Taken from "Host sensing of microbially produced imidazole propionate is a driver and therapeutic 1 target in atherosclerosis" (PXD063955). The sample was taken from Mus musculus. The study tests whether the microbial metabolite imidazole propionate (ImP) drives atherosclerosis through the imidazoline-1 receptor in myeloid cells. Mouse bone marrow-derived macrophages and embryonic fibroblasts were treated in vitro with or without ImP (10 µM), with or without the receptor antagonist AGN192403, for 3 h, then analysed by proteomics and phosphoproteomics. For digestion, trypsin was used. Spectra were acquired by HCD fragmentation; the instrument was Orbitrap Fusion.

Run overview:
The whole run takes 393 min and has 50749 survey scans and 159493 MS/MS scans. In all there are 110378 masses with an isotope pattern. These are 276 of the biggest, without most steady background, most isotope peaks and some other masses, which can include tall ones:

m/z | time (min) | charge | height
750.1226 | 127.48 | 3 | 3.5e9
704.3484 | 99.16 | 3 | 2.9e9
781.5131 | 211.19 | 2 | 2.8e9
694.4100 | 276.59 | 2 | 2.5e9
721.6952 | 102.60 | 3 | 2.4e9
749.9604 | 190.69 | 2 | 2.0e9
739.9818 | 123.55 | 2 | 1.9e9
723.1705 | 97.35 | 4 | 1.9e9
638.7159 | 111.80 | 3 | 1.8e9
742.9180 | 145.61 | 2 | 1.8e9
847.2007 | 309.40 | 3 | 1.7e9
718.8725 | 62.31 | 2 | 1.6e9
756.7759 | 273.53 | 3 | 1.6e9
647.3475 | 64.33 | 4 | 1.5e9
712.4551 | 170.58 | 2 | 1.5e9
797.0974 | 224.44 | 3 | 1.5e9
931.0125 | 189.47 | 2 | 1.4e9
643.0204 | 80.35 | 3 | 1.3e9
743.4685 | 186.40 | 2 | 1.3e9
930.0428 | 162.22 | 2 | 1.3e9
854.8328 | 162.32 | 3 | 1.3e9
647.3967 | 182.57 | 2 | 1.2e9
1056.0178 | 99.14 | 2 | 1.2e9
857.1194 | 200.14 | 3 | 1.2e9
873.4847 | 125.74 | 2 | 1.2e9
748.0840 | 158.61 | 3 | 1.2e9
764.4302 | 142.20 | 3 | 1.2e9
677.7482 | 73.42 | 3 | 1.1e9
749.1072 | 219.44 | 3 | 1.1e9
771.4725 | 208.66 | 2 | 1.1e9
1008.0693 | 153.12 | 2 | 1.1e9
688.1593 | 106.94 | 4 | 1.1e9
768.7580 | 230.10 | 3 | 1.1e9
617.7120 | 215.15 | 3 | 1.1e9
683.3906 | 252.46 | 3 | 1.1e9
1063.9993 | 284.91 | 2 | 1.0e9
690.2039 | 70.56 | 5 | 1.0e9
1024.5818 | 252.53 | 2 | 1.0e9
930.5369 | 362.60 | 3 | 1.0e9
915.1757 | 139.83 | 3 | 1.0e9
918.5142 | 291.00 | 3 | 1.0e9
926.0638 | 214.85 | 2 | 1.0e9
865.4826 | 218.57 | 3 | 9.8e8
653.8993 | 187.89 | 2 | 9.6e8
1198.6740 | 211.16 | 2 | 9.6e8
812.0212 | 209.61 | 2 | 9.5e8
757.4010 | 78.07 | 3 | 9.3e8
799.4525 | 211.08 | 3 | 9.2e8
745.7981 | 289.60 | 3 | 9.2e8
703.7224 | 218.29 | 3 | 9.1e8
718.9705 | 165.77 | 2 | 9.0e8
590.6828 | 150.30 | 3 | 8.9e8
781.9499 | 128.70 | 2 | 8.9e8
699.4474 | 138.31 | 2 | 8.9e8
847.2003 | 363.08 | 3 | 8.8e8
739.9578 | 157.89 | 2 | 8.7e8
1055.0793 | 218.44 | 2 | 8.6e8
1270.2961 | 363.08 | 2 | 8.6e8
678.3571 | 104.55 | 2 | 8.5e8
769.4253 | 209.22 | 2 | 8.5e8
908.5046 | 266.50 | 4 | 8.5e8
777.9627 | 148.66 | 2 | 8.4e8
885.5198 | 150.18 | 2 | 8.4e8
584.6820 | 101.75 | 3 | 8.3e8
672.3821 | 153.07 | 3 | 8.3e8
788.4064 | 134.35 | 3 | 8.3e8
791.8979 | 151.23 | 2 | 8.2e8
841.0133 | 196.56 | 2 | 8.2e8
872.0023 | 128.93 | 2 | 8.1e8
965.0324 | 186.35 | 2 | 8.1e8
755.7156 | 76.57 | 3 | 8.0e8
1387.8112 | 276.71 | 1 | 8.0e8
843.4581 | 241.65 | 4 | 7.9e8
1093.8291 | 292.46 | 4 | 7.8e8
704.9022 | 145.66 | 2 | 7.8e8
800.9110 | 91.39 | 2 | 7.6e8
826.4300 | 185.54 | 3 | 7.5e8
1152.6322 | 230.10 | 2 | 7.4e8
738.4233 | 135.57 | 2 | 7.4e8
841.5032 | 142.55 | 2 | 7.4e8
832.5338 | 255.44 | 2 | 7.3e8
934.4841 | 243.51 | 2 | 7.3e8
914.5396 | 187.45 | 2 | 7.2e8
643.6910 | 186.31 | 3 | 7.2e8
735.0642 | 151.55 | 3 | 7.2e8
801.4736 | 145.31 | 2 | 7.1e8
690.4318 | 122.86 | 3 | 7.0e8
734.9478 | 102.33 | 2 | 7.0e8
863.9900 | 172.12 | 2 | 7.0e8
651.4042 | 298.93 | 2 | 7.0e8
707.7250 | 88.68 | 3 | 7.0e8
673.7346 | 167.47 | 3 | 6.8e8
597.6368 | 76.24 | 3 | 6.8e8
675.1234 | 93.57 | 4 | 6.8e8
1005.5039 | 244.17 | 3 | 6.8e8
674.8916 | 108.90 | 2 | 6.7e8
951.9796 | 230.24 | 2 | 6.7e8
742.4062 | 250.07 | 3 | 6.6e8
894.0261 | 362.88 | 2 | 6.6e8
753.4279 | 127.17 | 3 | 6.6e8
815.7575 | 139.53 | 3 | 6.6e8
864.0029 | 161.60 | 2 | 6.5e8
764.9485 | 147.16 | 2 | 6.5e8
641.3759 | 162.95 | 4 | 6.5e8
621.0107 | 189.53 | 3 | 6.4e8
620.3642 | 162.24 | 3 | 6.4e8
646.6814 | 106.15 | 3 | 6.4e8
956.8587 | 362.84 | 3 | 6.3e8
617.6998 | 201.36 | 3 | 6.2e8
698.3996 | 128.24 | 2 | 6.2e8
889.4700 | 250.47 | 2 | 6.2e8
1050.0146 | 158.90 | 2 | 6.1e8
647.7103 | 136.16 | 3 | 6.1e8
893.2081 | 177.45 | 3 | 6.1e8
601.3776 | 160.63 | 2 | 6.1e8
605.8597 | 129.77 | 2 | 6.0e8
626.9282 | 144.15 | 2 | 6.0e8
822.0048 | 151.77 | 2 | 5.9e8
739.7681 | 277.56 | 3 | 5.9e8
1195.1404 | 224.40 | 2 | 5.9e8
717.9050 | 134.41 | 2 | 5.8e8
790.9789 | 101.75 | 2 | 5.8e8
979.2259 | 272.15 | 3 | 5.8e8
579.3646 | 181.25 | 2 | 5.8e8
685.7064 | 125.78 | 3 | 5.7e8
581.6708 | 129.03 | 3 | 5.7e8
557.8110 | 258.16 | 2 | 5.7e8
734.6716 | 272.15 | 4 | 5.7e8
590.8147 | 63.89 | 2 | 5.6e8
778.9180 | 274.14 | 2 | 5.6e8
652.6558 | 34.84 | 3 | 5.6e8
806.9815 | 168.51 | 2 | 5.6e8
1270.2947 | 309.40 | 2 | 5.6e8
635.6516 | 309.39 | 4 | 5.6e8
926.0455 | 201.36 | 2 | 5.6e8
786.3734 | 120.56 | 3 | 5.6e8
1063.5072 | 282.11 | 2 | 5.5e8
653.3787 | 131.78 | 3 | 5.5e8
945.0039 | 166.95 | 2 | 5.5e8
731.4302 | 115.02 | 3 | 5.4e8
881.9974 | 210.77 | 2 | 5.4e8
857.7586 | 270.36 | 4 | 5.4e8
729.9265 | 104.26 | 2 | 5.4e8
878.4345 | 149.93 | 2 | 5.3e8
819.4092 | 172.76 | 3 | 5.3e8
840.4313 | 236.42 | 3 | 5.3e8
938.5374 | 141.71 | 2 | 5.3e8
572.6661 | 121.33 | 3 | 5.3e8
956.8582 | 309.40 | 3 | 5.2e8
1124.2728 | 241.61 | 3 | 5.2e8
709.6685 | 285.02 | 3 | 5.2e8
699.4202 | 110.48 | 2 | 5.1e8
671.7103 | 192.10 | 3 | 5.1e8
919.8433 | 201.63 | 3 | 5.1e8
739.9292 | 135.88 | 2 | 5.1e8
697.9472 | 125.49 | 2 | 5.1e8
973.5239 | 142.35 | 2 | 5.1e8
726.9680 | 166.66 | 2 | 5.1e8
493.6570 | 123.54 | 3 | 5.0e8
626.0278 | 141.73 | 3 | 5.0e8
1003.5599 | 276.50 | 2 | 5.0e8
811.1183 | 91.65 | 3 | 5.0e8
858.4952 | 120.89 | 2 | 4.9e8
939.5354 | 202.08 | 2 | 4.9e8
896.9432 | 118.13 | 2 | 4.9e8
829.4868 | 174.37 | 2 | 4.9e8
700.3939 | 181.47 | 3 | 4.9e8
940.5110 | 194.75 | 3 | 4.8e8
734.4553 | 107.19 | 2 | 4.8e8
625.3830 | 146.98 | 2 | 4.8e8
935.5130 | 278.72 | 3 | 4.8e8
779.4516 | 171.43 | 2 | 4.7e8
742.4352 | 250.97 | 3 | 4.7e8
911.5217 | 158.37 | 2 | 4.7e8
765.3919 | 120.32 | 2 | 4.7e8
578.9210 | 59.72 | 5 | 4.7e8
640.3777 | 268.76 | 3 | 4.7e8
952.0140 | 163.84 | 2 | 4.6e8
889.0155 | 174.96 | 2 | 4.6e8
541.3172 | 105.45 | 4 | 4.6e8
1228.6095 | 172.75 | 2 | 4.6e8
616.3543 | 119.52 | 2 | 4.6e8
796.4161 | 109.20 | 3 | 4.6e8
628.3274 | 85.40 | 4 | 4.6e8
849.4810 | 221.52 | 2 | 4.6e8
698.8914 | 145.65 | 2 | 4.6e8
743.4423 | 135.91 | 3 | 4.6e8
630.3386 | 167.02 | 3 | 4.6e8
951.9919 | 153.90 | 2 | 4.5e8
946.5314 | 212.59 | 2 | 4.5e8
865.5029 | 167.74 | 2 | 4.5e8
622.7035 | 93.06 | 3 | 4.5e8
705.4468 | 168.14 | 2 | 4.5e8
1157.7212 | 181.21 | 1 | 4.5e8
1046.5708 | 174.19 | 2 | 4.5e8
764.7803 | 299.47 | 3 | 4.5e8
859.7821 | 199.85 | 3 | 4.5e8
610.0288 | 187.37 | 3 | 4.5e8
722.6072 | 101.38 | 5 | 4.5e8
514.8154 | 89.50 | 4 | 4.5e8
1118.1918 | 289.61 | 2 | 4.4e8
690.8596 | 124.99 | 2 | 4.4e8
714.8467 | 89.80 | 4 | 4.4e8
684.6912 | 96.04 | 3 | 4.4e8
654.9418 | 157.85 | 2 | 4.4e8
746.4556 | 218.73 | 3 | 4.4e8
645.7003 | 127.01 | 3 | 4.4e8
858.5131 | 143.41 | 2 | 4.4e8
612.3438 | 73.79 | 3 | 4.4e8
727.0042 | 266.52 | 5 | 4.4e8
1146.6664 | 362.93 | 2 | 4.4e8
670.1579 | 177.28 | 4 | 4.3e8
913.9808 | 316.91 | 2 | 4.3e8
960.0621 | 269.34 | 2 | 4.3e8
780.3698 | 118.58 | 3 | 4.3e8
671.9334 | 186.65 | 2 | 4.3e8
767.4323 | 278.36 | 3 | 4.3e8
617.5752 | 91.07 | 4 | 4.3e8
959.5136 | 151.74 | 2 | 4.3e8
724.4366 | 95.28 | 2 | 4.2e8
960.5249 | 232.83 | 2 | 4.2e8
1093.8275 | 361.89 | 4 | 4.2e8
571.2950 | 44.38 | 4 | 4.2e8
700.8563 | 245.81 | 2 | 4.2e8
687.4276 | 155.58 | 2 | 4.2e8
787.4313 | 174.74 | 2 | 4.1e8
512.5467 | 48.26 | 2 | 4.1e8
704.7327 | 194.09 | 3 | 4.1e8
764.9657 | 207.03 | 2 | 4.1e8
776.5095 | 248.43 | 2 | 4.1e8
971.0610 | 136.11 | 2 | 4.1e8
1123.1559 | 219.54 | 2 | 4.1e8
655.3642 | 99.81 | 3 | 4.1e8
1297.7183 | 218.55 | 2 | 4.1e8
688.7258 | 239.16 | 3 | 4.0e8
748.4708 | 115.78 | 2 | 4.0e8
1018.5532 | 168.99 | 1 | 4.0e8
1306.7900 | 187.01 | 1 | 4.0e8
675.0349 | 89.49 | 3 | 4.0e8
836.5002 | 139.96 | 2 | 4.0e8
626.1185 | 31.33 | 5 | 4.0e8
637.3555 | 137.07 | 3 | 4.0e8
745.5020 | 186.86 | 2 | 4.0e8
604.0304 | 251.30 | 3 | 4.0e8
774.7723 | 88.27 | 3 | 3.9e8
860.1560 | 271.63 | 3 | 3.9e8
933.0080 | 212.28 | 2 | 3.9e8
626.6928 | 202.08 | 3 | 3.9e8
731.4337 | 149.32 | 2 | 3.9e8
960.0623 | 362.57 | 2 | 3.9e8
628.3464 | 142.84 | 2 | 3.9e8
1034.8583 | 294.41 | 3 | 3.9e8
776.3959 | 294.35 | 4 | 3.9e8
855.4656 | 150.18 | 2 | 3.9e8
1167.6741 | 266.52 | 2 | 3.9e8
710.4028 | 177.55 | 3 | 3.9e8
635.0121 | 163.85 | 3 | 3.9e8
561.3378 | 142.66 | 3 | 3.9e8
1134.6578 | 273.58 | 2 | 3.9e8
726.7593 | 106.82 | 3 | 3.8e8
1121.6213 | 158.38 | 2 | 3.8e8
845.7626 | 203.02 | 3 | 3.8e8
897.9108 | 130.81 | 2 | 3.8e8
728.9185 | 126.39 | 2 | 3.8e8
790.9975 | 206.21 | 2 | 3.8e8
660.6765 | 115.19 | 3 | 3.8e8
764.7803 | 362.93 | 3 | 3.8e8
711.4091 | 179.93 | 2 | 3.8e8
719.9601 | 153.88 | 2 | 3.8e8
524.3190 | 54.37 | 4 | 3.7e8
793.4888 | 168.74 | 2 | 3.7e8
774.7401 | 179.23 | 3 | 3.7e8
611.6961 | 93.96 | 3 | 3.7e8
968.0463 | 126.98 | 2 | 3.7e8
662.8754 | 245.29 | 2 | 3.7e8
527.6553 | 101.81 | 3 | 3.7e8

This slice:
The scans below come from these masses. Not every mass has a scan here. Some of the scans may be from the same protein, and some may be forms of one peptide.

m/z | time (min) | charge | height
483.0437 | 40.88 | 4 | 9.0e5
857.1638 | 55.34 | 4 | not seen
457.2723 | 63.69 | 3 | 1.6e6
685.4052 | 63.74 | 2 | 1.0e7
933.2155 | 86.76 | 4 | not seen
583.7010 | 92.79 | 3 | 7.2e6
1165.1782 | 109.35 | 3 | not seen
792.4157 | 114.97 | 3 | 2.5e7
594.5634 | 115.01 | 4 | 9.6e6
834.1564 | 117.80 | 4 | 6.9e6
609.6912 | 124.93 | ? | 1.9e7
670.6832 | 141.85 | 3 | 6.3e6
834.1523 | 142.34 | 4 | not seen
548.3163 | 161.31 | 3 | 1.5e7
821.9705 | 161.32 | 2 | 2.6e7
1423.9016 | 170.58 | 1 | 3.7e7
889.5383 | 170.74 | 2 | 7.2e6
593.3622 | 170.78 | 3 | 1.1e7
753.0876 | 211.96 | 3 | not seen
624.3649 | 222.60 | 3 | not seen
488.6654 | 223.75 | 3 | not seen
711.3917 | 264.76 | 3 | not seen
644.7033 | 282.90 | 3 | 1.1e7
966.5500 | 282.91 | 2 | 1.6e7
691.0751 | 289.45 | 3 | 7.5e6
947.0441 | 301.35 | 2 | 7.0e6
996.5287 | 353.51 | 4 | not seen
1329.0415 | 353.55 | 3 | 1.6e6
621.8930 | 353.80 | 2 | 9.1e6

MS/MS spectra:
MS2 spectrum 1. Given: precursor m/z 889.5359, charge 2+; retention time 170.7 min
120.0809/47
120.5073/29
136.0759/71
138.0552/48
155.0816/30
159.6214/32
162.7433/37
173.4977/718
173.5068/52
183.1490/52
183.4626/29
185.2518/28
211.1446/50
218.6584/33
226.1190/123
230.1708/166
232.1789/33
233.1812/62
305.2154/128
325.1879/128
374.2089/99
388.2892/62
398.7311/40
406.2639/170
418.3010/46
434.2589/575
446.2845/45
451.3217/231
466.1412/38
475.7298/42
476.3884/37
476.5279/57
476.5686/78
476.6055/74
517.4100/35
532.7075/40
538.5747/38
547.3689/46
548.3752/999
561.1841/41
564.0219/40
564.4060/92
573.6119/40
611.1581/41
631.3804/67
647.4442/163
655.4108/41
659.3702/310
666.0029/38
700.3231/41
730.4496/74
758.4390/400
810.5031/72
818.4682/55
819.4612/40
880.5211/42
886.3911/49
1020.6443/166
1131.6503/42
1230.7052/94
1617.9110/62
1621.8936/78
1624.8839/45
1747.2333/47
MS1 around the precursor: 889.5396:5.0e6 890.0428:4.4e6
Match: (+304.21)-EPQVPLYVPK(+304.21)
How sure: 0.99
Peak assignments:
m/z 136.08: imm Y
m/z 183.15: internal PL-CO
m/z 211.14: internal PL
m/z 226.12: internal PQ
m/z 305.22: tag ion
m/z 325.19: internal PQV
m/z 374.21: internal PLY
m/z 406.26: a1
m/z 434.26: b1
m/z 451.32: y1
m/z 548.38: y2
m/z 631.38: a3
m/z 647.44: y3
m/z 659.37: b3
m/z 730.45: a4
m/z 758.44: b4
m/z 810.50: y4
m/z 1020.64: y6
m/z 1131.65: b7
m/z 1230.71: b8

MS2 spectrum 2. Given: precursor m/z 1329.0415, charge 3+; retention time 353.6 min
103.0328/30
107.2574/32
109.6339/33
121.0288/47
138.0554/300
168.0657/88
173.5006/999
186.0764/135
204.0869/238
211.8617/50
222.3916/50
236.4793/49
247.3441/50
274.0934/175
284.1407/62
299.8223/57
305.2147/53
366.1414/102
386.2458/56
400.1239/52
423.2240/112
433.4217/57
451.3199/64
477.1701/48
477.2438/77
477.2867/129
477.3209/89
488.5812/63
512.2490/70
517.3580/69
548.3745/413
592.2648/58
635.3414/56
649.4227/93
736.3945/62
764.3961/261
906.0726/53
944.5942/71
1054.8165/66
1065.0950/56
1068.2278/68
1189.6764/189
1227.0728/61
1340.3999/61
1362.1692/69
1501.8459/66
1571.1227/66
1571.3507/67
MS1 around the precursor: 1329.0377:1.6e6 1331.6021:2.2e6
Match: (+304.21)-SGWEPPLDVLQEAPWEVEGLASVPSDQLTPK(+304.21) via the M+2 peak
How sure: 0.60
Peak assignments:
m/z 305.21: tag ion
m/z 423.22: internal PPLD
m/z 451.32: y1
m/z 512.25: internal PWEV
m/z 548.37: y2
m/z 635.34: b3
m/z 649.42: y3
m/z 736.39: a4
m/z 764.40: b4
m/z 1189.68: y8

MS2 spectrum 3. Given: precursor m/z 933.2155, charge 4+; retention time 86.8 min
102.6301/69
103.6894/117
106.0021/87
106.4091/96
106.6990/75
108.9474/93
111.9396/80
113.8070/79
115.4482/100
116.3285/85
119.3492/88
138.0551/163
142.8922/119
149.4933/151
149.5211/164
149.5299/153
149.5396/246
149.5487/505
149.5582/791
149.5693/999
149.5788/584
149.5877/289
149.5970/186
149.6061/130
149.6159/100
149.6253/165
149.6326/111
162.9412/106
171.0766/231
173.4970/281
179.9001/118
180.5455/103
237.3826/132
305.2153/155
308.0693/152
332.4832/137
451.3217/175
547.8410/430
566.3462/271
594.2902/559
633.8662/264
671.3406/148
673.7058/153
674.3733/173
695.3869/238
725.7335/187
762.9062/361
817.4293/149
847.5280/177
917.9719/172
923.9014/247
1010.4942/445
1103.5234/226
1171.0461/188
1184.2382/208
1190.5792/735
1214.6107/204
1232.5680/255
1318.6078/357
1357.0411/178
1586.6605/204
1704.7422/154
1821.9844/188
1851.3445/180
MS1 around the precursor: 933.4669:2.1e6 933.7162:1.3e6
Match: (+304.21)-IK(+304.21)EDGDEEGEGEEAEDEEQRGPELK(+304.21)
How sure: 0.90
Peak assignments:
m/z 305.22: tag ion
m/z 451.32: y1
m/z 547.84: b4++
m/z 566.35: y7++
m/z 633.87: b6++
m/z 695.39: y9++
m/z 762.91: b8++
m/z 817.43: y11++
m/z 847.53: y5
m/z 1010.49: y15++
m/z 1103.52: y17++
m/z 1171.05: b16++
m/z 1232.57: y19++
m/z 1318.61: y21++

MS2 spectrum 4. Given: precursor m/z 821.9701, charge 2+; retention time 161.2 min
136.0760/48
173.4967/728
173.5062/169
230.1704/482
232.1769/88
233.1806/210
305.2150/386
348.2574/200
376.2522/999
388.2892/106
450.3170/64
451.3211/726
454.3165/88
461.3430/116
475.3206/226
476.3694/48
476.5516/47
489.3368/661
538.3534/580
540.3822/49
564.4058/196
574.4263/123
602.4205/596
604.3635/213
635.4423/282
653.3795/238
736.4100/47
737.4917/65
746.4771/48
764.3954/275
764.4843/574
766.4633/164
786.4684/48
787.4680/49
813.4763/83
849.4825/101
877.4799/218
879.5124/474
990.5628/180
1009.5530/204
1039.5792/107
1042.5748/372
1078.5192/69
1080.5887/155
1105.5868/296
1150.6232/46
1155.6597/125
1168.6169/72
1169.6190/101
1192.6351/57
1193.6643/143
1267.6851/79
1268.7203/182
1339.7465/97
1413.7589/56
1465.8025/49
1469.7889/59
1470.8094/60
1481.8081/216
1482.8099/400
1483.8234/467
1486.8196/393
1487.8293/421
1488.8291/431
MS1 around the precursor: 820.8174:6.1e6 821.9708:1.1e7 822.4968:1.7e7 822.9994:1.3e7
Match: (+304.21)-AVEC(+57.02)LLDSK(+304.21)
How sure: 0.99
Peak assignments:
m/z 305.22: tag ion
m/z 348.26: a1
m/z 376.25: b1
m/z 451.32: y1
m/z 475.32: b2
m/z 538.35: y2
m/z 604.36: b3
m/z 653.38: y3
m/z 764.40: b4
m/z 766.46: y4
m/z 849.48: a5
m/z 877.48: b5
m/z 990.56: b6
m/z 1039.58: y6
m/z 1105.59: b7
m/z 1168.62: y7
m/z 1169.62: y7 iso1
m/z 1267.69: y8

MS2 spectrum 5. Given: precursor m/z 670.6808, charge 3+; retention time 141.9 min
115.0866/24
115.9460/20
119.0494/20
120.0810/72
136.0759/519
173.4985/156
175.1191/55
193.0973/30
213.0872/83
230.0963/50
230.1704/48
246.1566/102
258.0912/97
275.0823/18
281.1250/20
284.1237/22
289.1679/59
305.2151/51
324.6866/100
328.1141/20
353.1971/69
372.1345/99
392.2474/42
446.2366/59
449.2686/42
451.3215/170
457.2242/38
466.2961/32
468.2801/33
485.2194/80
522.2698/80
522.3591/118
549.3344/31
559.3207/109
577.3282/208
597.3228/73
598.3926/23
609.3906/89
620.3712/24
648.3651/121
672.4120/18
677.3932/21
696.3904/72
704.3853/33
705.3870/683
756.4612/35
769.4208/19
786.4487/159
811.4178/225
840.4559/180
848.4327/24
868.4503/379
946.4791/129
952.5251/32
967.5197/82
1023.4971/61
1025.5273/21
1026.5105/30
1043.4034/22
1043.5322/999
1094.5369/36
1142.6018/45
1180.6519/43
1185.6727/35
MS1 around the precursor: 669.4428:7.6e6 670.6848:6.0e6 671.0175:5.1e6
Match: (+304.21)-SGQAGYVPC(+57.02)NILAEAR
How sure: 0.90
Peak assignments:
m/z 136.08: imm Y
m/z 175.12: y1
m/z 230.10: internal PC(+57.02)-CO
m/z 246.16: y2
m/z 258.09: internal PC(+57.02)
m/z 275.08: internal C(+57.02)N
m/z 305.22: tag ion
m/z 372.13: internal PC(+57.02)N
m/z 392.25: b1
m/z 446.24: y4
m/z 449.27: b2
m/z 485.22: internal PC(+57.02)NI
m/z 522.27: y9++
m/z 549.33: a3
m/z 559.32: y5
m/z 577.33: b3
m/z 620.37: a4
m/z 648.37: b4
m/z 672.41: y6
m/z 677.39: a5
m/z 705.39: b5
m/z 769.42: y7-NH3
m/z 786.45: y7
m/z 840.46: a6
m/z 868.45: b6
m/z 946.48: y8
m/z 967.52: b7
m/z 1025.53: y9-H2O
m/z 1026.51: y9-NH3
m/z 1043.53: y9
m/z 1142.60: y10

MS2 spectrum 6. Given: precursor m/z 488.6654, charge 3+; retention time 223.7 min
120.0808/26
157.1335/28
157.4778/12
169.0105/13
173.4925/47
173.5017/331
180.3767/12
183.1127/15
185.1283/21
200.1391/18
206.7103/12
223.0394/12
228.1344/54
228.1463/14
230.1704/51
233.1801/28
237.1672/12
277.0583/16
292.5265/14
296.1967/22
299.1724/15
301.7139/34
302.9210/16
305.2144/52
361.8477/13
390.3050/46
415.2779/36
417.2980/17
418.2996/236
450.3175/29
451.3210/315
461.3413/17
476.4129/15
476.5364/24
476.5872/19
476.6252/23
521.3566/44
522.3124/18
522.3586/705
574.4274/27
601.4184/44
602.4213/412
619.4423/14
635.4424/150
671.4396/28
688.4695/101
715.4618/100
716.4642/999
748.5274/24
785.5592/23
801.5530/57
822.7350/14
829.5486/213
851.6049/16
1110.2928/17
Match: (+304.21)-LAINLLAK(+304.21)
How sure: 0.99
Peak assignments:
m/z 157.13: internal AI-CO
m/z 185.13: internal AI
m/z 200.14: internal IN-CO
m/z 228.13: internal IN
m/z 299.17: internal AIN
m/z 305.21: tag ion
m/z 390.31: a1
m/z 418.30: b1
m/z 451.32: y1
m/z 461.34: a2
m/z 522.36: y2
m/z 574.43: a3
m/z 602.42: b3
m/z 635.44: y3
m/z 688.47: a4
m/z 716.46: b4
m/z 748.53: y4
m/z 801.55: a5
m/z 829.55: b5

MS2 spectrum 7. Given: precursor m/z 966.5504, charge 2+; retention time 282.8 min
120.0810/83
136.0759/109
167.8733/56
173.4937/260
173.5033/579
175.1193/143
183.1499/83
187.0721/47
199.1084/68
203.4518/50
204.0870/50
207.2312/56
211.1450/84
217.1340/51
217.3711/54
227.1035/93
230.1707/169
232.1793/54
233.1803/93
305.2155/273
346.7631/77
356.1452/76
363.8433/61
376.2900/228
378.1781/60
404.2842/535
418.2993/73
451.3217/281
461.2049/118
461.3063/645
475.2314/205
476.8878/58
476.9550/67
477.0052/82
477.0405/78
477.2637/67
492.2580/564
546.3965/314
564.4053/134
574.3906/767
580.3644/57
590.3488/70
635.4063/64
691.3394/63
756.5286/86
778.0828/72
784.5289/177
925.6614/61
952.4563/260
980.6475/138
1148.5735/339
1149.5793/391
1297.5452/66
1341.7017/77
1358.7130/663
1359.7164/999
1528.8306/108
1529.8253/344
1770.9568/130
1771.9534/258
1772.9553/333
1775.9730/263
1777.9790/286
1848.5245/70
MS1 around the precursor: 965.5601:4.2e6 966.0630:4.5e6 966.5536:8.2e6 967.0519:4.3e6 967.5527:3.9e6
Match: (+304.21)-VGLPLPVPFSEPGYR
How sure: 0.99
Peak assignments:
m/z 120.08: imm F
m/z 136.08: imm Y
m/z 175.12: y1
m/z 183.15: internal LP-CO
m/z 199.11: internal EP-CO
m/z 211.15: internal LP
m/z 227.10: internal EP
m/z 305.22: tag ion
m/z 376.29: a1
m/z 378.18: y3-NH3
m/z 404.28: b1
m/z 461.20: internal PFSE
m/z 461.31: b2
m/z 475.23: y4-NH3
m/z 492.26: y4
m/z 546.40: a3
m/z 574.39: b3
m/z 756.53: a5
m/z 784.53: b5
m/z 952.46: y8
m/z 980.65: b7
m/z 1148.57: y10
m/z 1149.58: y10 iso1
m/z 1358.71: y12
m/z 1359.72: y12 iso1
m/z 1528.83: y14

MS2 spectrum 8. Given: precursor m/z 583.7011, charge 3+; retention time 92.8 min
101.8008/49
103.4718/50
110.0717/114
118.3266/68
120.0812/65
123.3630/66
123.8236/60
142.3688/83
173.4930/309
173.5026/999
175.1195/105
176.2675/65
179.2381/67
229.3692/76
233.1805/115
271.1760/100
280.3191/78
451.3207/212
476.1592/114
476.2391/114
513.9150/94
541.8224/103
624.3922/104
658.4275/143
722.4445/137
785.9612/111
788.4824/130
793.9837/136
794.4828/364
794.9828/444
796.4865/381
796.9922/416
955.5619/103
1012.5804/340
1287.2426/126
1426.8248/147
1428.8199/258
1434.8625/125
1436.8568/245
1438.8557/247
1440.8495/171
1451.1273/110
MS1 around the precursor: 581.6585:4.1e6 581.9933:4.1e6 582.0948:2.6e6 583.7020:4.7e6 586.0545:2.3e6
Match: (+304.21)-K(+304.21)GPAEGVLTLR
How sure: 0.85
Peak assignments:
m/z 175.12: y1
m/z 271.18: y2-NH3
m/z 624.39: b7++
m/z 658.43: y6
m/z 722.44: b9-H2O++
m/z 955.56: y9
m/z 1012.58: y10

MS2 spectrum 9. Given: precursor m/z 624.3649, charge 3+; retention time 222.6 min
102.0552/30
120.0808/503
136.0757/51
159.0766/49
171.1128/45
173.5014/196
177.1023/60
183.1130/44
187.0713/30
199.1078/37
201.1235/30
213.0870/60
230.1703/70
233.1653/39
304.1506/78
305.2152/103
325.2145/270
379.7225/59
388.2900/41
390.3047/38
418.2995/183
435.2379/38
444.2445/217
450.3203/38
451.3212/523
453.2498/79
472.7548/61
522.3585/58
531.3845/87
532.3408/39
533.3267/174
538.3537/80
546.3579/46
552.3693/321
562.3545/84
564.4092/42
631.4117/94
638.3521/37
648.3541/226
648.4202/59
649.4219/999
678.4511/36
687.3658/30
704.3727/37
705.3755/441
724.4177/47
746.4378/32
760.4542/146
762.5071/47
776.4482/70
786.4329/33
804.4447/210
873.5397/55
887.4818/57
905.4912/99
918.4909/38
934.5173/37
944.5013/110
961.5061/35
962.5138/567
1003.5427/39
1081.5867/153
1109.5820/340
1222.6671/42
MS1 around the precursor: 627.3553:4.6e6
Match: (+304.21)-LDN(+0.98)GVTGFIPTK(+304.21)
How sure: 0.99
Peak assignments:
m/z 120.08: imm F
m/z 159.08: internal TG
m/z 171.11: internal PT-CO
m/z 183.11: internal VT-H2O
m/z 199.11: internal PT
m/z 201.12: internal VT
m/z 305.22: tag ion
m/z 325.21: y3++
m/z 390.30: a1
m/z 418.30: b1
m/z 451.32: y1
m/z 533.33: b2
m/z 552.37: y2
m/z 631.41: y3-H2O
m/z 648.35: b3
m/z 649.42: y3
m/z 687.37: b4-H2O
m/z 705.38: b4
m/z 762.51: y4
m/z 776.45: a5
m/z 786.43: b5-H2O
m/z 804.44: b5
m/z 887.48: b6-H2O
m/z 905.49: b6
m/z 934.52: a7
m/z 944.50: b7-H2O
m/z 962.51: b7
m/z 1081.59: a8
m/z 1109.58: b8
m/z 1222.67: b9

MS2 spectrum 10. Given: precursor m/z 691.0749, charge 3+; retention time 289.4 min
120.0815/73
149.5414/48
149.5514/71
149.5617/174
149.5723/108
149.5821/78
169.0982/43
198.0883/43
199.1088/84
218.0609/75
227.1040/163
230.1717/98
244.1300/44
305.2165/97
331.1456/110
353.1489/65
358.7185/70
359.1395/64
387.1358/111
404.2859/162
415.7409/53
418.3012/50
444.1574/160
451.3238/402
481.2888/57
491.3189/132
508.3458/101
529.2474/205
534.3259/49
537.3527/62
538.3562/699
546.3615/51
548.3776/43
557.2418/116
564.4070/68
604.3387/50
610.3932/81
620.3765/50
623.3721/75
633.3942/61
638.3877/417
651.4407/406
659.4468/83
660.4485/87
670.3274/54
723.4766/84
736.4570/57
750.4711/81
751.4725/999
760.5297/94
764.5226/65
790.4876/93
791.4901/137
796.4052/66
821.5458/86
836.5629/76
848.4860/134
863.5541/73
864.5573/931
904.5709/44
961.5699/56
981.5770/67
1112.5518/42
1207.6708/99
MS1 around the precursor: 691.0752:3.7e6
Match: (+304.21)-VSFLIPEC(+57.02)GLLSK(+304.21)
How sure: 0.99
Peak assignments:
m/z 120.08: imm F
m/z 199.11: internal PE-CO
m/z 218.06: internal C(+57.02)G
m/z 227.10: internal PE
m/z 305.22: tag ion
m/z 331.15: internal C(+57.02)GL
m/z 387.14: internal PEC(+57.02)
m/z 404.29: b1
m/z 444.16: internal PEC(+57.02)G
m/z 451.32: y1
m/z 491.32: b2
m/z 538.36: y2
m/z 557.24: internal PEC(+57.02)GL
m/z 604.34: y8++
m/z 610.39: a3
m/z 620.38: b3-H2O
m/z 638.39: b3
m/z 651.44: y3
m/z 670.33: internal PEC(+57.02)GLL
m/z 723.48: a4
m/z 751.47: b4
m/z 764.52: y4
m/z 821.55: y5
m/z 836.56: a5
m/z 864.56: b5
m/z 981.58: y6
m/z 1207.67: y8

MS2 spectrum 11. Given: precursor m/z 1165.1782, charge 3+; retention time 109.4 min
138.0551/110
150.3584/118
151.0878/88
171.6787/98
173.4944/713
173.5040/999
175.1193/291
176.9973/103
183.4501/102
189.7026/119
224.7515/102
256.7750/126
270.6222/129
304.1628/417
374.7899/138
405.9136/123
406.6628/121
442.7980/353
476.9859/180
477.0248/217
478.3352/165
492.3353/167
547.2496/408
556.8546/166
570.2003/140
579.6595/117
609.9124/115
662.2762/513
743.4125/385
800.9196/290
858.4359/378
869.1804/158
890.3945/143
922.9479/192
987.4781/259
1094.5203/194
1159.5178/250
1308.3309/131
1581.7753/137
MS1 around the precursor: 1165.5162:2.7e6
Match: (+304.21)-K(+304.21)FVEEEDDDEEEEEENLDDQDER
How sure: 0.90
Peak assignments:
m/z 175.12: y1
m/z 304.16: y2
m/z 442.80: b2++
m/z 492.34: b3++
m/z 547.25: y4
m/z 556.85: b4++
m/z 662.28: y5
m/z 743.41: b7++
m/z 800.92: b8++
m/z 858.44: b9++
m/z 890.39: y7
m/z 922.95: b10++
m/z 987.48: b11++
m/z 1159.52: precursor-NH3+++

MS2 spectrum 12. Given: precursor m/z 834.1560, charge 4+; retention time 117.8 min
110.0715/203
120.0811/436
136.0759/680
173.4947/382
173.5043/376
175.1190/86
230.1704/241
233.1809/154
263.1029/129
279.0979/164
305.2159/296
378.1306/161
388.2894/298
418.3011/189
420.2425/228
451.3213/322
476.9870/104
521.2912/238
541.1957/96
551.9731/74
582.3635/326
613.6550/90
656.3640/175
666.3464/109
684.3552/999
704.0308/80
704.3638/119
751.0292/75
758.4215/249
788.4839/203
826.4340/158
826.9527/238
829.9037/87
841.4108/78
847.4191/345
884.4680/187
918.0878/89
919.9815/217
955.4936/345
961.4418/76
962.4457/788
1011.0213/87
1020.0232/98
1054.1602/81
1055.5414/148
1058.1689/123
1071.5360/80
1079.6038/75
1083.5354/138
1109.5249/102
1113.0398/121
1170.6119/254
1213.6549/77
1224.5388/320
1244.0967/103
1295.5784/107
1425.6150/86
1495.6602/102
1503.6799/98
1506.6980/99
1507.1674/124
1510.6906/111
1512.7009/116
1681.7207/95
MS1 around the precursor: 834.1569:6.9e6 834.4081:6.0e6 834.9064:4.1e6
Match: (+304.21)-DTYYDFDAEAADHK(+304.21)QEEDMK(+304.21)
How sure: 0.99
Peak assignments:
m/z 110.07: imm H
m/z 120.08: imm F
m/z 136.08: imm Y
m/z 263.10: internal DF
m/z 279.10: internal YD
m/z 305.22: tag ion
m/z 378.13: internal DFD
m/z 420.24: b1
m/z 451.32: y1
m/z 521.29: b2
m/z 541.20: internal YDFD
m/z 582.36: y2
m/z 613.66: y10+++
m/z 656.36: a3
m/z 666.35: b3-H2O
m/z 684.36: b3
m/z 704.03: y13+++
m/z 704.36: y13+++ iso1
m/z 751.03: b14+++
m/z 758.42: y7++
m/z 826.43: y4
m/z 826.95: y8++
m/z 829.90: precursor-NH3++++
m/z 847.42: b4
m/z 884.47: y9++
m/z 918.09: b18+++
m/z 919.98: y10++
m/z 955.49: y11++
m/z 962.45: b5
m/z 1011.02: y12-H2O++
m/z 1020.02: y12++
m/z 1055.54: y13++
m/z 1083.54: y6
m/z 1109.52: b6
m/z 1224.54: b7
m/z 1244.10: y16++
m/z 1295.58: b8
m/z 1495.66: b10
m/z 1681.72: b12

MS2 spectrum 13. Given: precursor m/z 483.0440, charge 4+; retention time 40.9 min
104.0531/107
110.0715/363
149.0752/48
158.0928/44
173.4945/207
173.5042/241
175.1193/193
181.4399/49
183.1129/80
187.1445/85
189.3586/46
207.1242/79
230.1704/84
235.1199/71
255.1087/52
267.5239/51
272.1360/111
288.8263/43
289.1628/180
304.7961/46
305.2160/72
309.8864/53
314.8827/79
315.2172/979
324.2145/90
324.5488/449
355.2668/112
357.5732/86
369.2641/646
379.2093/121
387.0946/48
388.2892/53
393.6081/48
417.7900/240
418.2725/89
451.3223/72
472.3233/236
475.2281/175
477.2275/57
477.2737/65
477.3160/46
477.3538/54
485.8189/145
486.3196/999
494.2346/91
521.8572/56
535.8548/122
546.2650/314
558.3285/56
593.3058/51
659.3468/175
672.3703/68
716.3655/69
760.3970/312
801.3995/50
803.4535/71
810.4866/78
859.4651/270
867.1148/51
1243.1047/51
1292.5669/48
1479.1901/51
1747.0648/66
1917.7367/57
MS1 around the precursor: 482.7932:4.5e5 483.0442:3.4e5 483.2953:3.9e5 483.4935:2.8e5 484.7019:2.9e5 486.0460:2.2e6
Match: (+304.21)-K(+304.21)PHVVTIAGENR
How sure: 0.99
Peak assignments:
m/z 110.07: imm H
m/z 158.09: y1-NH3
m/z 175.12: y1
m/z 207.12: internal PH-CO
m/z 235.12: internal PH
m/z 272.14: y2-NH3
m/z 289.16: y2
m/z 305.22: tag ion
m/z 324.55: b3+++
m/z 357.57: b4+++
m/z 369.26: b1++
m/z 417.79: b2++
m/z 475.23: y4
m/z 477.32: b3-H2O++
m/z 486.32: b3++
m/z 535.85: b4++
m/z 546.27: y5
m/z 659.35: y6
m/z 760.40: y7
m/z 859.47: y8

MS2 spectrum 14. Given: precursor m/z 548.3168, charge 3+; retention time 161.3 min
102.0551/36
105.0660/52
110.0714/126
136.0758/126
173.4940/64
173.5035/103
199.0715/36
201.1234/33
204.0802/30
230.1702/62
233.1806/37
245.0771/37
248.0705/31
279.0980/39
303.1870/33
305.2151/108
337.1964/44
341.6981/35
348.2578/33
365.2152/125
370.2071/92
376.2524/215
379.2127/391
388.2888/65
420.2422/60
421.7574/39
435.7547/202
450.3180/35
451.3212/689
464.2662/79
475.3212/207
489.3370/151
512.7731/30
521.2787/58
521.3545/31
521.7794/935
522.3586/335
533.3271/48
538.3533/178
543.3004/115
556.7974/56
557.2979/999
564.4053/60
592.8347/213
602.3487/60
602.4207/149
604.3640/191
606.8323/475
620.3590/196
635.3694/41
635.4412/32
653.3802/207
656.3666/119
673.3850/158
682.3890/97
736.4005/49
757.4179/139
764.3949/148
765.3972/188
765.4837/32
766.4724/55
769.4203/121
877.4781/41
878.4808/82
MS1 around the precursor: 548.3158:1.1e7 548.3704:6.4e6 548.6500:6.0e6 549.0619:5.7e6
The same neutral mass as scan 4, at another charge and at about the same time. The peaks in common include scan 4's b2, b3, b4, b5, y1, y2, y3 and y4.
Match: (+304.21)-AVEC(+57.02)LLDSK(+304.21)
How sure: 0.99
Peak assignments:
m/z 102.06: imm E
m/z 305.22: tag ion
m/z 348.26: a1
m/z 376.25: b1
m/z 451.32: y1
m/z 475.32: b2
m/z 538.35: y2
m/z 604.36: b3
m/z 635.37: y3-H2O
m/z 653.38: y3
m/z 736.40: a4
m/z 764.39: b4
m/z 766.47: y4
m/z 877.48: b5

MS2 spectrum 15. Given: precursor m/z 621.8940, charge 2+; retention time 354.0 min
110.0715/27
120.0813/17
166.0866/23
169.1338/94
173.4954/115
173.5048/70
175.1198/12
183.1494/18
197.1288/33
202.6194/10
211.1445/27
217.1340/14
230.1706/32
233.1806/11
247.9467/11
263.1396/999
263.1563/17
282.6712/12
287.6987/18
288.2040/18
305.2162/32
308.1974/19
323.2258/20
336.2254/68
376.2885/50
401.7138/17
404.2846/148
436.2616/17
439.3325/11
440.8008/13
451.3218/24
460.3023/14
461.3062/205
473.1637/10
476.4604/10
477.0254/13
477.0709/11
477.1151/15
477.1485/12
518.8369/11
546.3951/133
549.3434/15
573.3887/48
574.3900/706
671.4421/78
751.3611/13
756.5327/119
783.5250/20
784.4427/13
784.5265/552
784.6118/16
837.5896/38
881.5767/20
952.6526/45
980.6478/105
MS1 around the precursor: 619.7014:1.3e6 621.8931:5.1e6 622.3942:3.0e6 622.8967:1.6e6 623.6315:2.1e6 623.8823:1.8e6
Compared with scan 7, the neutral mass is about 689.31 Da lighter. Shared peaks include scan 7's b1, b2, b3, b5 and b7. Shifted by that mass: scan 7's y8 to 263.14 (y2 here).
Match: (+304.21)-VGLPLPVPF
How sure: 0.99
Peak assignments:
m/z 120.08: imm F
m/z 166.09: y1
m/z 169.13: internal PV-CO
m/z 183.15: internal LP-CO
m/z 197.13: internal PV
m/z 211.14: internal LP
m/z 263.14: y2
m/z 305.22: tag ion
m/z 308.20: internal PLP
m/z 376.29: a1
m/z 404.28: b1
m/z 461.31: b2
m/z 546.40: a3
m/z 574.39: b3
m/z 671.44: b4
m/z 756.53: a5
m/z 784.53: b5
m/z 881.58: b6
m/z 952.65: a7
m/z 980.65: b7

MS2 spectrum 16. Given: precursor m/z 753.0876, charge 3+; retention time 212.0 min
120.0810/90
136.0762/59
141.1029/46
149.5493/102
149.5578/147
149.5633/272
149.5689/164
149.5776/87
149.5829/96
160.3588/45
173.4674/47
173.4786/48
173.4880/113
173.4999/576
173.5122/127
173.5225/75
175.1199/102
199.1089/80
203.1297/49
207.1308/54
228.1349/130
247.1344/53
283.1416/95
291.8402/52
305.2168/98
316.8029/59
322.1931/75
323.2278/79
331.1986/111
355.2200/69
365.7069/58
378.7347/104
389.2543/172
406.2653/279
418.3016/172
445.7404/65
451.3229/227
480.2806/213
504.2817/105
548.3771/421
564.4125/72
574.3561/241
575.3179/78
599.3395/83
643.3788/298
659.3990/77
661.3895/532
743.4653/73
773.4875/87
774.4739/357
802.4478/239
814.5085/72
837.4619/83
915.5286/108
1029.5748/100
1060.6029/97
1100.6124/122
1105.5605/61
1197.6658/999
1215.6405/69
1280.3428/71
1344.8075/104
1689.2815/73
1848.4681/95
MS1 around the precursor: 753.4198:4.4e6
Match: (+304.21)-TPASINATPANINLADLTR
How sure: 0.99
Peak assignments:
m/z 175.12: y1
m/z 199.11: internal TP
m/z 228.13: internal IN
m/z 283.14: internal PAN
m/z 305.22: tag ion
m/z 389.25: y3
m/z 406.27: b1
m/z 504.28: y4
m/z 574.36: b3
m/z 575.32: y5
m/z 599.34: y11++
m/z 643.38: b4-H2O
m/z 661.39: b4
m/z 774.47: b5
m/z 802.45: y7
m/z 915.53: y8
m/z 1029.57: y9
m/z 1060.60: b8
m/z 1100.61: y10
m/z 1197.67: y11

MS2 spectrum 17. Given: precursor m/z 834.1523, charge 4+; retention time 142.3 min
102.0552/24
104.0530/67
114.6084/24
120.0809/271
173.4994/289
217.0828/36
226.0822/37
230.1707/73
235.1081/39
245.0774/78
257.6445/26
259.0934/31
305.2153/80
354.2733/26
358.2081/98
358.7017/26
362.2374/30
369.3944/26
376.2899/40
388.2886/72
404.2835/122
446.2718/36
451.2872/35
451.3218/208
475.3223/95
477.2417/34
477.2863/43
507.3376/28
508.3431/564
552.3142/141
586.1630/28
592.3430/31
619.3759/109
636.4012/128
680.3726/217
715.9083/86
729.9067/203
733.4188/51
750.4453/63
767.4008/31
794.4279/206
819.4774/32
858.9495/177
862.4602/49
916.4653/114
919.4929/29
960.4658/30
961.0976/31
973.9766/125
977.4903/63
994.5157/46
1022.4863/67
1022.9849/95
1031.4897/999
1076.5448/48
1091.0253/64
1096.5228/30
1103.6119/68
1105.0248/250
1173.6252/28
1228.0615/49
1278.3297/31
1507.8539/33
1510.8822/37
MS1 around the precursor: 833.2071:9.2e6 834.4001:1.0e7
Match: (+304.21)-VAPYRPDQQVEEDDDFMDENQGK(+304.21)
How sure: 0.99
Peak assignments:
m/z 102.06: imm E
m/z 104.05: imm M
m/z 120.08: imm F
m/z 217.08: internal ED-CO
m/z 245.08: internal ED
m/z 259.09: internal EE
m/z 305.22: tag ion
m/z 376.29: a1
m/z 404.28: b1
m/z 446.27: b5++
m/z 451.32: y1
m/z 475.32: b2
m/z 508.34: y2
m/z 552.31: b7++
m/z 619.38: y3-NH3
m/z 636.40: y3
m/z 680.37: b9++
m/z 729.91: b10++
m/z 733.42: y4-NH3
m/z 750.45: y4
m/z 794.43: b11++
m/z 858.95: b12++
m/z 862.46: y5-NH3
m/z 916.47: b13++
m/z 973.98: b14++
m/z 977.49: y6-NH3
m/z 994.52: y6
m/z 1022.49: b15-H2O++
m/z 1022.98: b15-NH3++
m/z 1031.49: b15++
m/z 1103.61: b7
m/z 1105.02: b16++
m/z 1228.06: b18++

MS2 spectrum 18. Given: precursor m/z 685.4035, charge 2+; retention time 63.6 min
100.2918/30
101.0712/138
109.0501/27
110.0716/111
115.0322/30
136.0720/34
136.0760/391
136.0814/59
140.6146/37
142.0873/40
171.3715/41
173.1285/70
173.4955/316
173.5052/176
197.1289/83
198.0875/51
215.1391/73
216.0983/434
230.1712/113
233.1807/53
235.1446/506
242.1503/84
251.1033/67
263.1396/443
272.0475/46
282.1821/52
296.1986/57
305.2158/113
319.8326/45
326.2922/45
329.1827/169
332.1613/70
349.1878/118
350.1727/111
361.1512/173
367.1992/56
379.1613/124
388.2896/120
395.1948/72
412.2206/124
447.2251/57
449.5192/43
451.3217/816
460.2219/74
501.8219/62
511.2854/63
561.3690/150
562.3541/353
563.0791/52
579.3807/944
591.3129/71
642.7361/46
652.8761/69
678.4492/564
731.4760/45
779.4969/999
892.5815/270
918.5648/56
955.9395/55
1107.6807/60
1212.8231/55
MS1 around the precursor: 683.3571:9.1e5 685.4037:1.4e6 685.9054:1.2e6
Match: VYSQLTVQK(+304.21)
How sure: 0.99
Peak assignments:
m/z 101.07: imm Q
m/z 136.08: imm Y
m/z 197.13: internal LT-H2O
m/z 198.09: internal SQ-H2O
m/z 215.14: internal LT
m/z 216.10: internal SQ
m/z 235.14: a2
m/z 242.15: internal QL
m/z 251.10: internal YS
m/z 263.14: b2
m/z 305.22: tag ion
m/z 329.18: internal SQL
m/z 332.16: b3-H2O
m/z 350.17: b3
m/z 361.15: internal YSQ-H2O
m/z 379.16: internal YSQ
m/z 451.32: y1
m/z 460.22: b4-H2O
m/z 501.82: y6-H2O++
m/z 561.37: y2-H2O
m/z 562.35: y2-NH3
m/z 579.38: y2
m/z 591.31: b5
m/z 678.45: y3
m/z 779.50: y4
m/z 892.58: y5
m/z 1107.68: y7

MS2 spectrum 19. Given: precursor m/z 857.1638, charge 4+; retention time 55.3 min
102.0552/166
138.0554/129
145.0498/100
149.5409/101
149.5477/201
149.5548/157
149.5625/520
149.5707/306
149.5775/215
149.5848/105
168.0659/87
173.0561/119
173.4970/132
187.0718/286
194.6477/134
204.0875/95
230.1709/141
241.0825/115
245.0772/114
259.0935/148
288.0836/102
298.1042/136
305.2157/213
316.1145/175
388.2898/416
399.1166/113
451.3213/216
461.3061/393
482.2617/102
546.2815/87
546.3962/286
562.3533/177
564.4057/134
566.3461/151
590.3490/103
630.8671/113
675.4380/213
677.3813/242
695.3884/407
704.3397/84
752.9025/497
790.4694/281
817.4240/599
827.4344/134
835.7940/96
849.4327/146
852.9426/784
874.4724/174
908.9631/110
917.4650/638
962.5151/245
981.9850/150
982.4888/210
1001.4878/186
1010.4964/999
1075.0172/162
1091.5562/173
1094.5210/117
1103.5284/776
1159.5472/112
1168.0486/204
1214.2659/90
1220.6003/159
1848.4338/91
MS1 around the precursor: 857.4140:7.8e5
Against scan 3, this peptide measures about 304.21 Da lighter. Recurring here: scan 3's y1, y7++, y9++, y11++, y15++ and y17++.
Match: IK(+304.21)EDGDEEGEGEEAEDEEQRGPELK(+304.21)
How sure: 0.99
Peak assignments:
m/z 102.06: imm E
m/z 173.06: internal DG
m/z 187.07: internal EG
m/z 241.08: internal EE-H2O
m/z 245.08: internal ED
m/z 259.09: internal EE
m/z 288.08: internal DGD
m/z 298.10: internal EEG-H2O
m/z 305.22: tag ion
m/z 316.11: internal EEG
m/z 451.32: y1
m/z 546.28: b7++
m/z 546.40: b2
m/z 562.35: internal K(+304.21)E
m/z 564.41: y2
m/z 566.35: y7++
m/z 630.87: y8++
m/z 675.44: b3
m/z 677.38: internal K(+304.21)ED
m/z 695.39: y9++
m/z 752.90: y10++
m/z 790.47: b4
m/z 817.42: y11++
m/z 852.94: y12++
m/z 917.47: y13++
m/z 962.52: b6
m/z 981.99: y14++
m/z 982.49: y14++ iso1
m/z 1001.49: y15-H2O++
m/z 1010.50: y15++
m/z 1075.02: y16++
m/z 1091.56: b7
m/z 1094.52: y17-H2O++
m/z 1103.53: y17++
m/z 1159.55: y18-NH3++
m/z 1168.05: y18++
m/z 1220.60: b8

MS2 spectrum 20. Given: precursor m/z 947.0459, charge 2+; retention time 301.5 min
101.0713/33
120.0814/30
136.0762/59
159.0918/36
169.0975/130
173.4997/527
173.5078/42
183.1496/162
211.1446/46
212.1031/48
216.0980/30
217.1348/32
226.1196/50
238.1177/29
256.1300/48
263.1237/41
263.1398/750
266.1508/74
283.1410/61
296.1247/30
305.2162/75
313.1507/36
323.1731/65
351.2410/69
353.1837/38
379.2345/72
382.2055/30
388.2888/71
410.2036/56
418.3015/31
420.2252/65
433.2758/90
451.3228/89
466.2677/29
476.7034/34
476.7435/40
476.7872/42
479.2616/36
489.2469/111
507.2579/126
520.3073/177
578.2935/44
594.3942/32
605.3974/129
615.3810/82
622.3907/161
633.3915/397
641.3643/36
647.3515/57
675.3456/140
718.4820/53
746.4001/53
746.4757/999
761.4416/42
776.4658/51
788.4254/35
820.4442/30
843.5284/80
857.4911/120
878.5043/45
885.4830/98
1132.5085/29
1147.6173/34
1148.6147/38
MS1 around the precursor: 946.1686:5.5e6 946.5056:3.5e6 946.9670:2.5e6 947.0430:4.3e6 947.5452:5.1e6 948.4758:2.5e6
Match: (+304.21)-QSILPPPQSPAPIPF
How sure: 0.98
Peak assignments:
m/z 101.07: imm Q
m/z 120.08: imm F
m/z 169.10: internal PA
m/z 183.15: internal LP-CO
m/z 211.14: internal LP
m/z 216.10: internal QS
m/z 226.12: internal PQ
m/z 238.12: internal SPA-H2O
m/z 256.13: internal SPA
m/z 263.14: y2
m/z 266.15: internal PAP
m/z 305.22: tag ion
m/z 313.15: internal PQS
m/z 323.17: internal PPQ
m/z 353.18: internal SPAP
m/z 379.23: internal PAPI
m/z 410.20: internal PPQS
m/z 420.23: internal PPPQ
m/z 433.28: b1
m/z 507.26: internal PPPQS
m/z 520.31: b2
m/z 578.29: internal PPQSPA
m/z 605.40: a3
m/z 615.38: b3-H2O
m/z 633.39: b3
m/z 641.36: y6
m/z 718.48: a4
m/z 746.48: b4
m/z 843.53: b5
m/z 1147.62: y11
m/z 1148.61: y11 iso1

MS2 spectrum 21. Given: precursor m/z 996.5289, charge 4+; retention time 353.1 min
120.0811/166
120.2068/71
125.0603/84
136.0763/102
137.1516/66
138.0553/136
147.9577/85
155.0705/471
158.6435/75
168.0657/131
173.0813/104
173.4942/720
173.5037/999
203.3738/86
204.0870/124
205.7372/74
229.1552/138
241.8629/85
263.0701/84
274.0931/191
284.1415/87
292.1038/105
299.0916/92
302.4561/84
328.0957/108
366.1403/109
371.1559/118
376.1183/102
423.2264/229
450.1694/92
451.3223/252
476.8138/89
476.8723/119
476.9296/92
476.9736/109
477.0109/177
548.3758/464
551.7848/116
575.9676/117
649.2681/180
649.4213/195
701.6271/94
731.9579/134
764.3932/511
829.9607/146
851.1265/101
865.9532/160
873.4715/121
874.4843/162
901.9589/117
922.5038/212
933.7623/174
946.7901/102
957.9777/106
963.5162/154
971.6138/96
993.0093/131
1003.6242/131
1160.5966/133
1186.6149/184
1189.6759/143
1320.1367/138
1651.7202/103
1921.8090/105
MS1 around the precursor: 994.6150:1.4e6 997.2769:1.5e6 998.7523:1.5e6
Match: (+304.21)-SGWEPPLDVLQEAPWEVEGLASVPSDQLTPK(+304.21)
How sure: 0.60
Peak assignments:
m/z 451.32: y1
m/z 548.38: y2
m/z 649.42: y3
m/z 764.39: b4
m/z 1186.61: b8
m/z 1189.68: y8

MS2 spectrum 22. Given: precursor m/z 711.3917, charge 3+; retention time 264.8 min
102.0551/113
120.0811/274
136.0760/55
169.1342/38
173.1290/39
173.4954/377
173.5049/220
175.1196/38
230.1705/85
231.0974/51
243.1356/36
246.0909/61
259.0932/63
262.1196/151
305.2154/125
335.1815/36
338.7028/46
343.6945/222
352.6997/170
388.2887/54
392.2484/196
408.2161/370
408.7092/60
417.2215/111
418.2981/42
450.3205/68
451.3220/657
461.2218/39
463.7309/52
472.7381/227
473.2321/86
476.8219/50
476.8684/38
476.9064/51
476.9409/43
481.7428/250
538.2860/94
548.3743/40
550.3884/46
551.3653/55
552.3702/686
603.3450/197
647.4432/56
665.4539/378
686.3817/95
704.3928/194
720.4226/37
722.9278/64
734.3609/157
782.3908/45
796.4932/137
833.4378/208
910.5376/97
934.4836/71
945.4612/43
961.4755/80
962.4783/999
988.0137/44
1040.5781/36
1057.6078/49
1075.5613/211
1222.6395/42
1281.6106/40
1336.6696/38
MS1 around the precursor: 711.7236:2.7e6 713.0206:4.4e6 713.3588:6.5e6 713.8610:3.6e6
Match: (+304.21)-SPNTEEIFNMLTK(+304.21)
How sure: 0.99
Peak assignments:
m/z 102.06: imm E
m/z 120.08: imm F
m/z 231.10: internal TE
m/z 243.14: internal EI
m/z 246.09: internal NM
m/z 259.09: internal EE
m/z 262.12: internal FN
m/z 305.22: tag ion
m/z 392.25: b1
m/z 451.32: y1
m/z 552.37: y2
m/z 603.35: b3
m/z 647.44: y3-H2O
m/z 665.45: y3
m/z 686.38: b4-H2O
m/z 704.39: b4
m/z 796.49: y4
m/z 833.44: b5
m/z 910.54: y5
m/z 934.48: a6
m/z 945.46: b6-NH3
m/z 962.48: b6
m/z 1040.58: y6-NH3
m/z 1057.61: y6
m/z 1075.56: b7
m/z 1222.64: b8
m/z 1336.67: b9

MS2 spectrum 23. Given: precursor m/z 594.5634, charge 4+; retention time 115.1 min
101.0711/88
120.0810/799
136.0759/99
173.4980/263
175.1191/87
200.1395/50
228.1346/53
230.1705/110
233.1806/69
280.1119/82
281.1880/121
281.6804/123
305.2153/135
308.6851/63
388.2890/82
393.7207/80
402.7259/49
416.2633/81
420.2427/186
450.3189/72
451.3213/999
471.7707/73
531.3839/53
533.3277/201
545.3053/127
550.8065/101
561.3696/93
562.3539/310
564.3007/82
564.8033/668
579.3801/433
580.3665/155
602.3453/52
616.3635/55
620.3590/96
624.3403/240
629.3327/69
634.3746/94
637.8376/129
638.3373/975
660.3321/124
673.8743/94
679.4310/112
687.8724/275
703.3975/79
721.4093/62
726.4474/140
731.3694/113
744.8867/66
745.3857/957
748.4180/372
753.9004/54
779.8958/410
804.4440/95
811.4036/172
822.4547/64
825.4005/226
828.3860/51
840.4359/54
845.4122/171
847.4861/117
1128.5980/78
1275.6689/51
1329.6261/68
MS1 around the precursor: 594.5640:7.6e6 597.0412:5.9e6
Match: (+304.21)-ARPPSEGEFVDC(+57.02)FQK(+304.21)
How sure: 0.99
Peak assignments:
m/z 101.07: imm Q
m/z 120.08: imm F
m/z 281.68: y2-NH3++
m/z 305.22: tag ion
m/z 451.32: y1
m/z 471.77: b6++
m/z 561.37: y2-H2O
m/z 562.35: y2-NH3
m/z 564.80: b8++
m/z 579.38: y2
m/z 629.33: b9-H2O++
m/z 638.34: b9++
m/z 687.87: b10++
m/z 745.39: b11++
m/z 825.40: b12++
m/z 1128.60: b8
m/z 1275.67: b9

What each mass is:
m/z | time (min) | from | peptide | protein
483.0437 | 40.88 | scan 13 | (+304.21)-K(+304.21)PHVVTIAGENR | Supt6h
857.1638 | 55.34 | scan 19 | IK(+304.21)EDGDEEGEGEEAEDEEQRGPELK(+304.21) | Supt6h
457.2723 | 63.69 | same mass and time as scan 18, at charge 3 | VYSQLTVQK(+304.21) | Eps8l2
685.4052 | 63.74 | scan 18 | VYSQLTVQK(+304.21) | Eps8l2
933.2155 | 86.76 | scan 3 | (+304.21)-IK(+304.21)EDGDEEGEGEEAEDEEQRGPELK(+304.21) | Supt6h
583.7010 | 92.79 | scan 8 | (+304.21)-K(+304.21)GPAEGVLTLR | Eps8l2
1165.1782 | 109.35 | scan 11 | (+304.21)-K(+304.21)FVEEEDDDEEEEEENLDDQDER | Supt6h
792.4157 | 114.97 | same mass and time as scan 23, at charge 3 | (+304.21)-ARPPSEGEFVDC(+57.02)FQK(+304.21) | Eps8l2
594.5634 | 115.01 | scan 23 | (+304.21)-ARPPSEGEFVDC(+57.02)FQK(+304.21) | Eps8l2
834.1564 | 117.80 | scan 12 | (+304.21)-DTYYDFDAEAADHK(+304.21)QEEDMK(+304.21) | Supt6h
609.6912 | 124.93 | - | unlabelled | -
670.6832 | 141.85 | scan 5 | (+304.21)-SGQAGYVPC(+57.02)NILAEAR | Eps8l2
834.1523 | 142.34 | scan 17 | (+304.21)-VAPYRPDQQVEEDDDFMDENQGK(+304.21) | Supt6h
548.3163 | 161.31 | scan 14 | (+304.21)-AVEC(+57.02)LLDSK(+304.21) | Sec62
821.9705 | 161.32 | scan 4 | (+304.21)-AVEC(+57.02)LLDSK(+304.21) | Sec62
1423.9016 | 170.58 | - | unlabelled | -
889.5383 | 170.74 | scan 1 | (+304.21)-EPQVPLYVPK(+304.21) | Eps8l2
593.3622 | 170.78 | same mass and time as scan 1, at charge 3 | (+304.21)-EPQVPLYVPK(+304.21) | Eps8l2
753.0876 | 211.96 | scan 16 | (+304.21)-TPASINATPANINLADLTR | Supt6h
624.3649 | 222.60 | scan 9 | (+304.21)-LDN(+0.98)GVTGFIPTK(+304.21) | Supt6h
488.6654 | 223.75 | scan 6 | (+304.21)-LAINLLAK(+304.21) | Eps8l2
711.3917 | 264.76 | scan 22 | (+304.21)-SPNTEEIFNMLTK(+304.21) | Supt6h
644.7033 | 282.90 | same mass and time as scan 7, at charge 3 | (+304.21)-VGLPLPVPFSEPGYR | Eps8l2
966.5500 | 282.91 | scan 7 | (+304.21)-VGLPLPVPFSEPGYR | Eps8l2
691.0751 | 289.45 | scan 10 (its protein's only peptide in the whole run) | (+304.21)-VSFLIPEC(+57.02)GLLSK(+304.21) | Rpp40 (rests on one peptide)
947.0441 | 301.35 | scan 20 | (+304.21)-QSILPPPQSPAPIPF | Eps8l2
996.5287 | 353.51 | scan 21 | (+304.21)-SGWEPPLDVLQEAPWEVEGLASVPSDQLTPK(+304.21) (uncertain) | Eps8l2, if the peptide is right
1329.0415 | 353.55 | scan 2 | (+304.21)-SGWEPPLDVLQEAPWEVEGLASVPSDQLTPK(+304.21) via the M+2 peak (uncertain) | Eps8l2, if the peptide is right
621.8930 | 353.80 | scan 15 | (+304.21)-VGLPLPVPF | Eps8l2

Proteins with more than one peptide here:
- Scans 1, 5, 6, 7, 8, 15, 18, 20 and 23: 9 peptides of Epidermal growth factor receptor kinase substrate 8-like protein 2 (Eps8l2, Q99K30). These scans cover residues 196-210, 224-238, 298-323, 326-333, 412-421, 538-553 and 680-688 of its 729 residues. Scans 2 and 21 may belong here too.
- Scans 3, 9, 11, 12, 13, 16, 17, 19 and 22: 8 peptides of Transcription elongation factor SPT6 (Supt6h, Q62383). These scans cover residues 29-51, 492-516, 755-777, 844-855, 1143-1155, 1232-1243, 1298-1317 and 1532-1550 of its 1726 residues.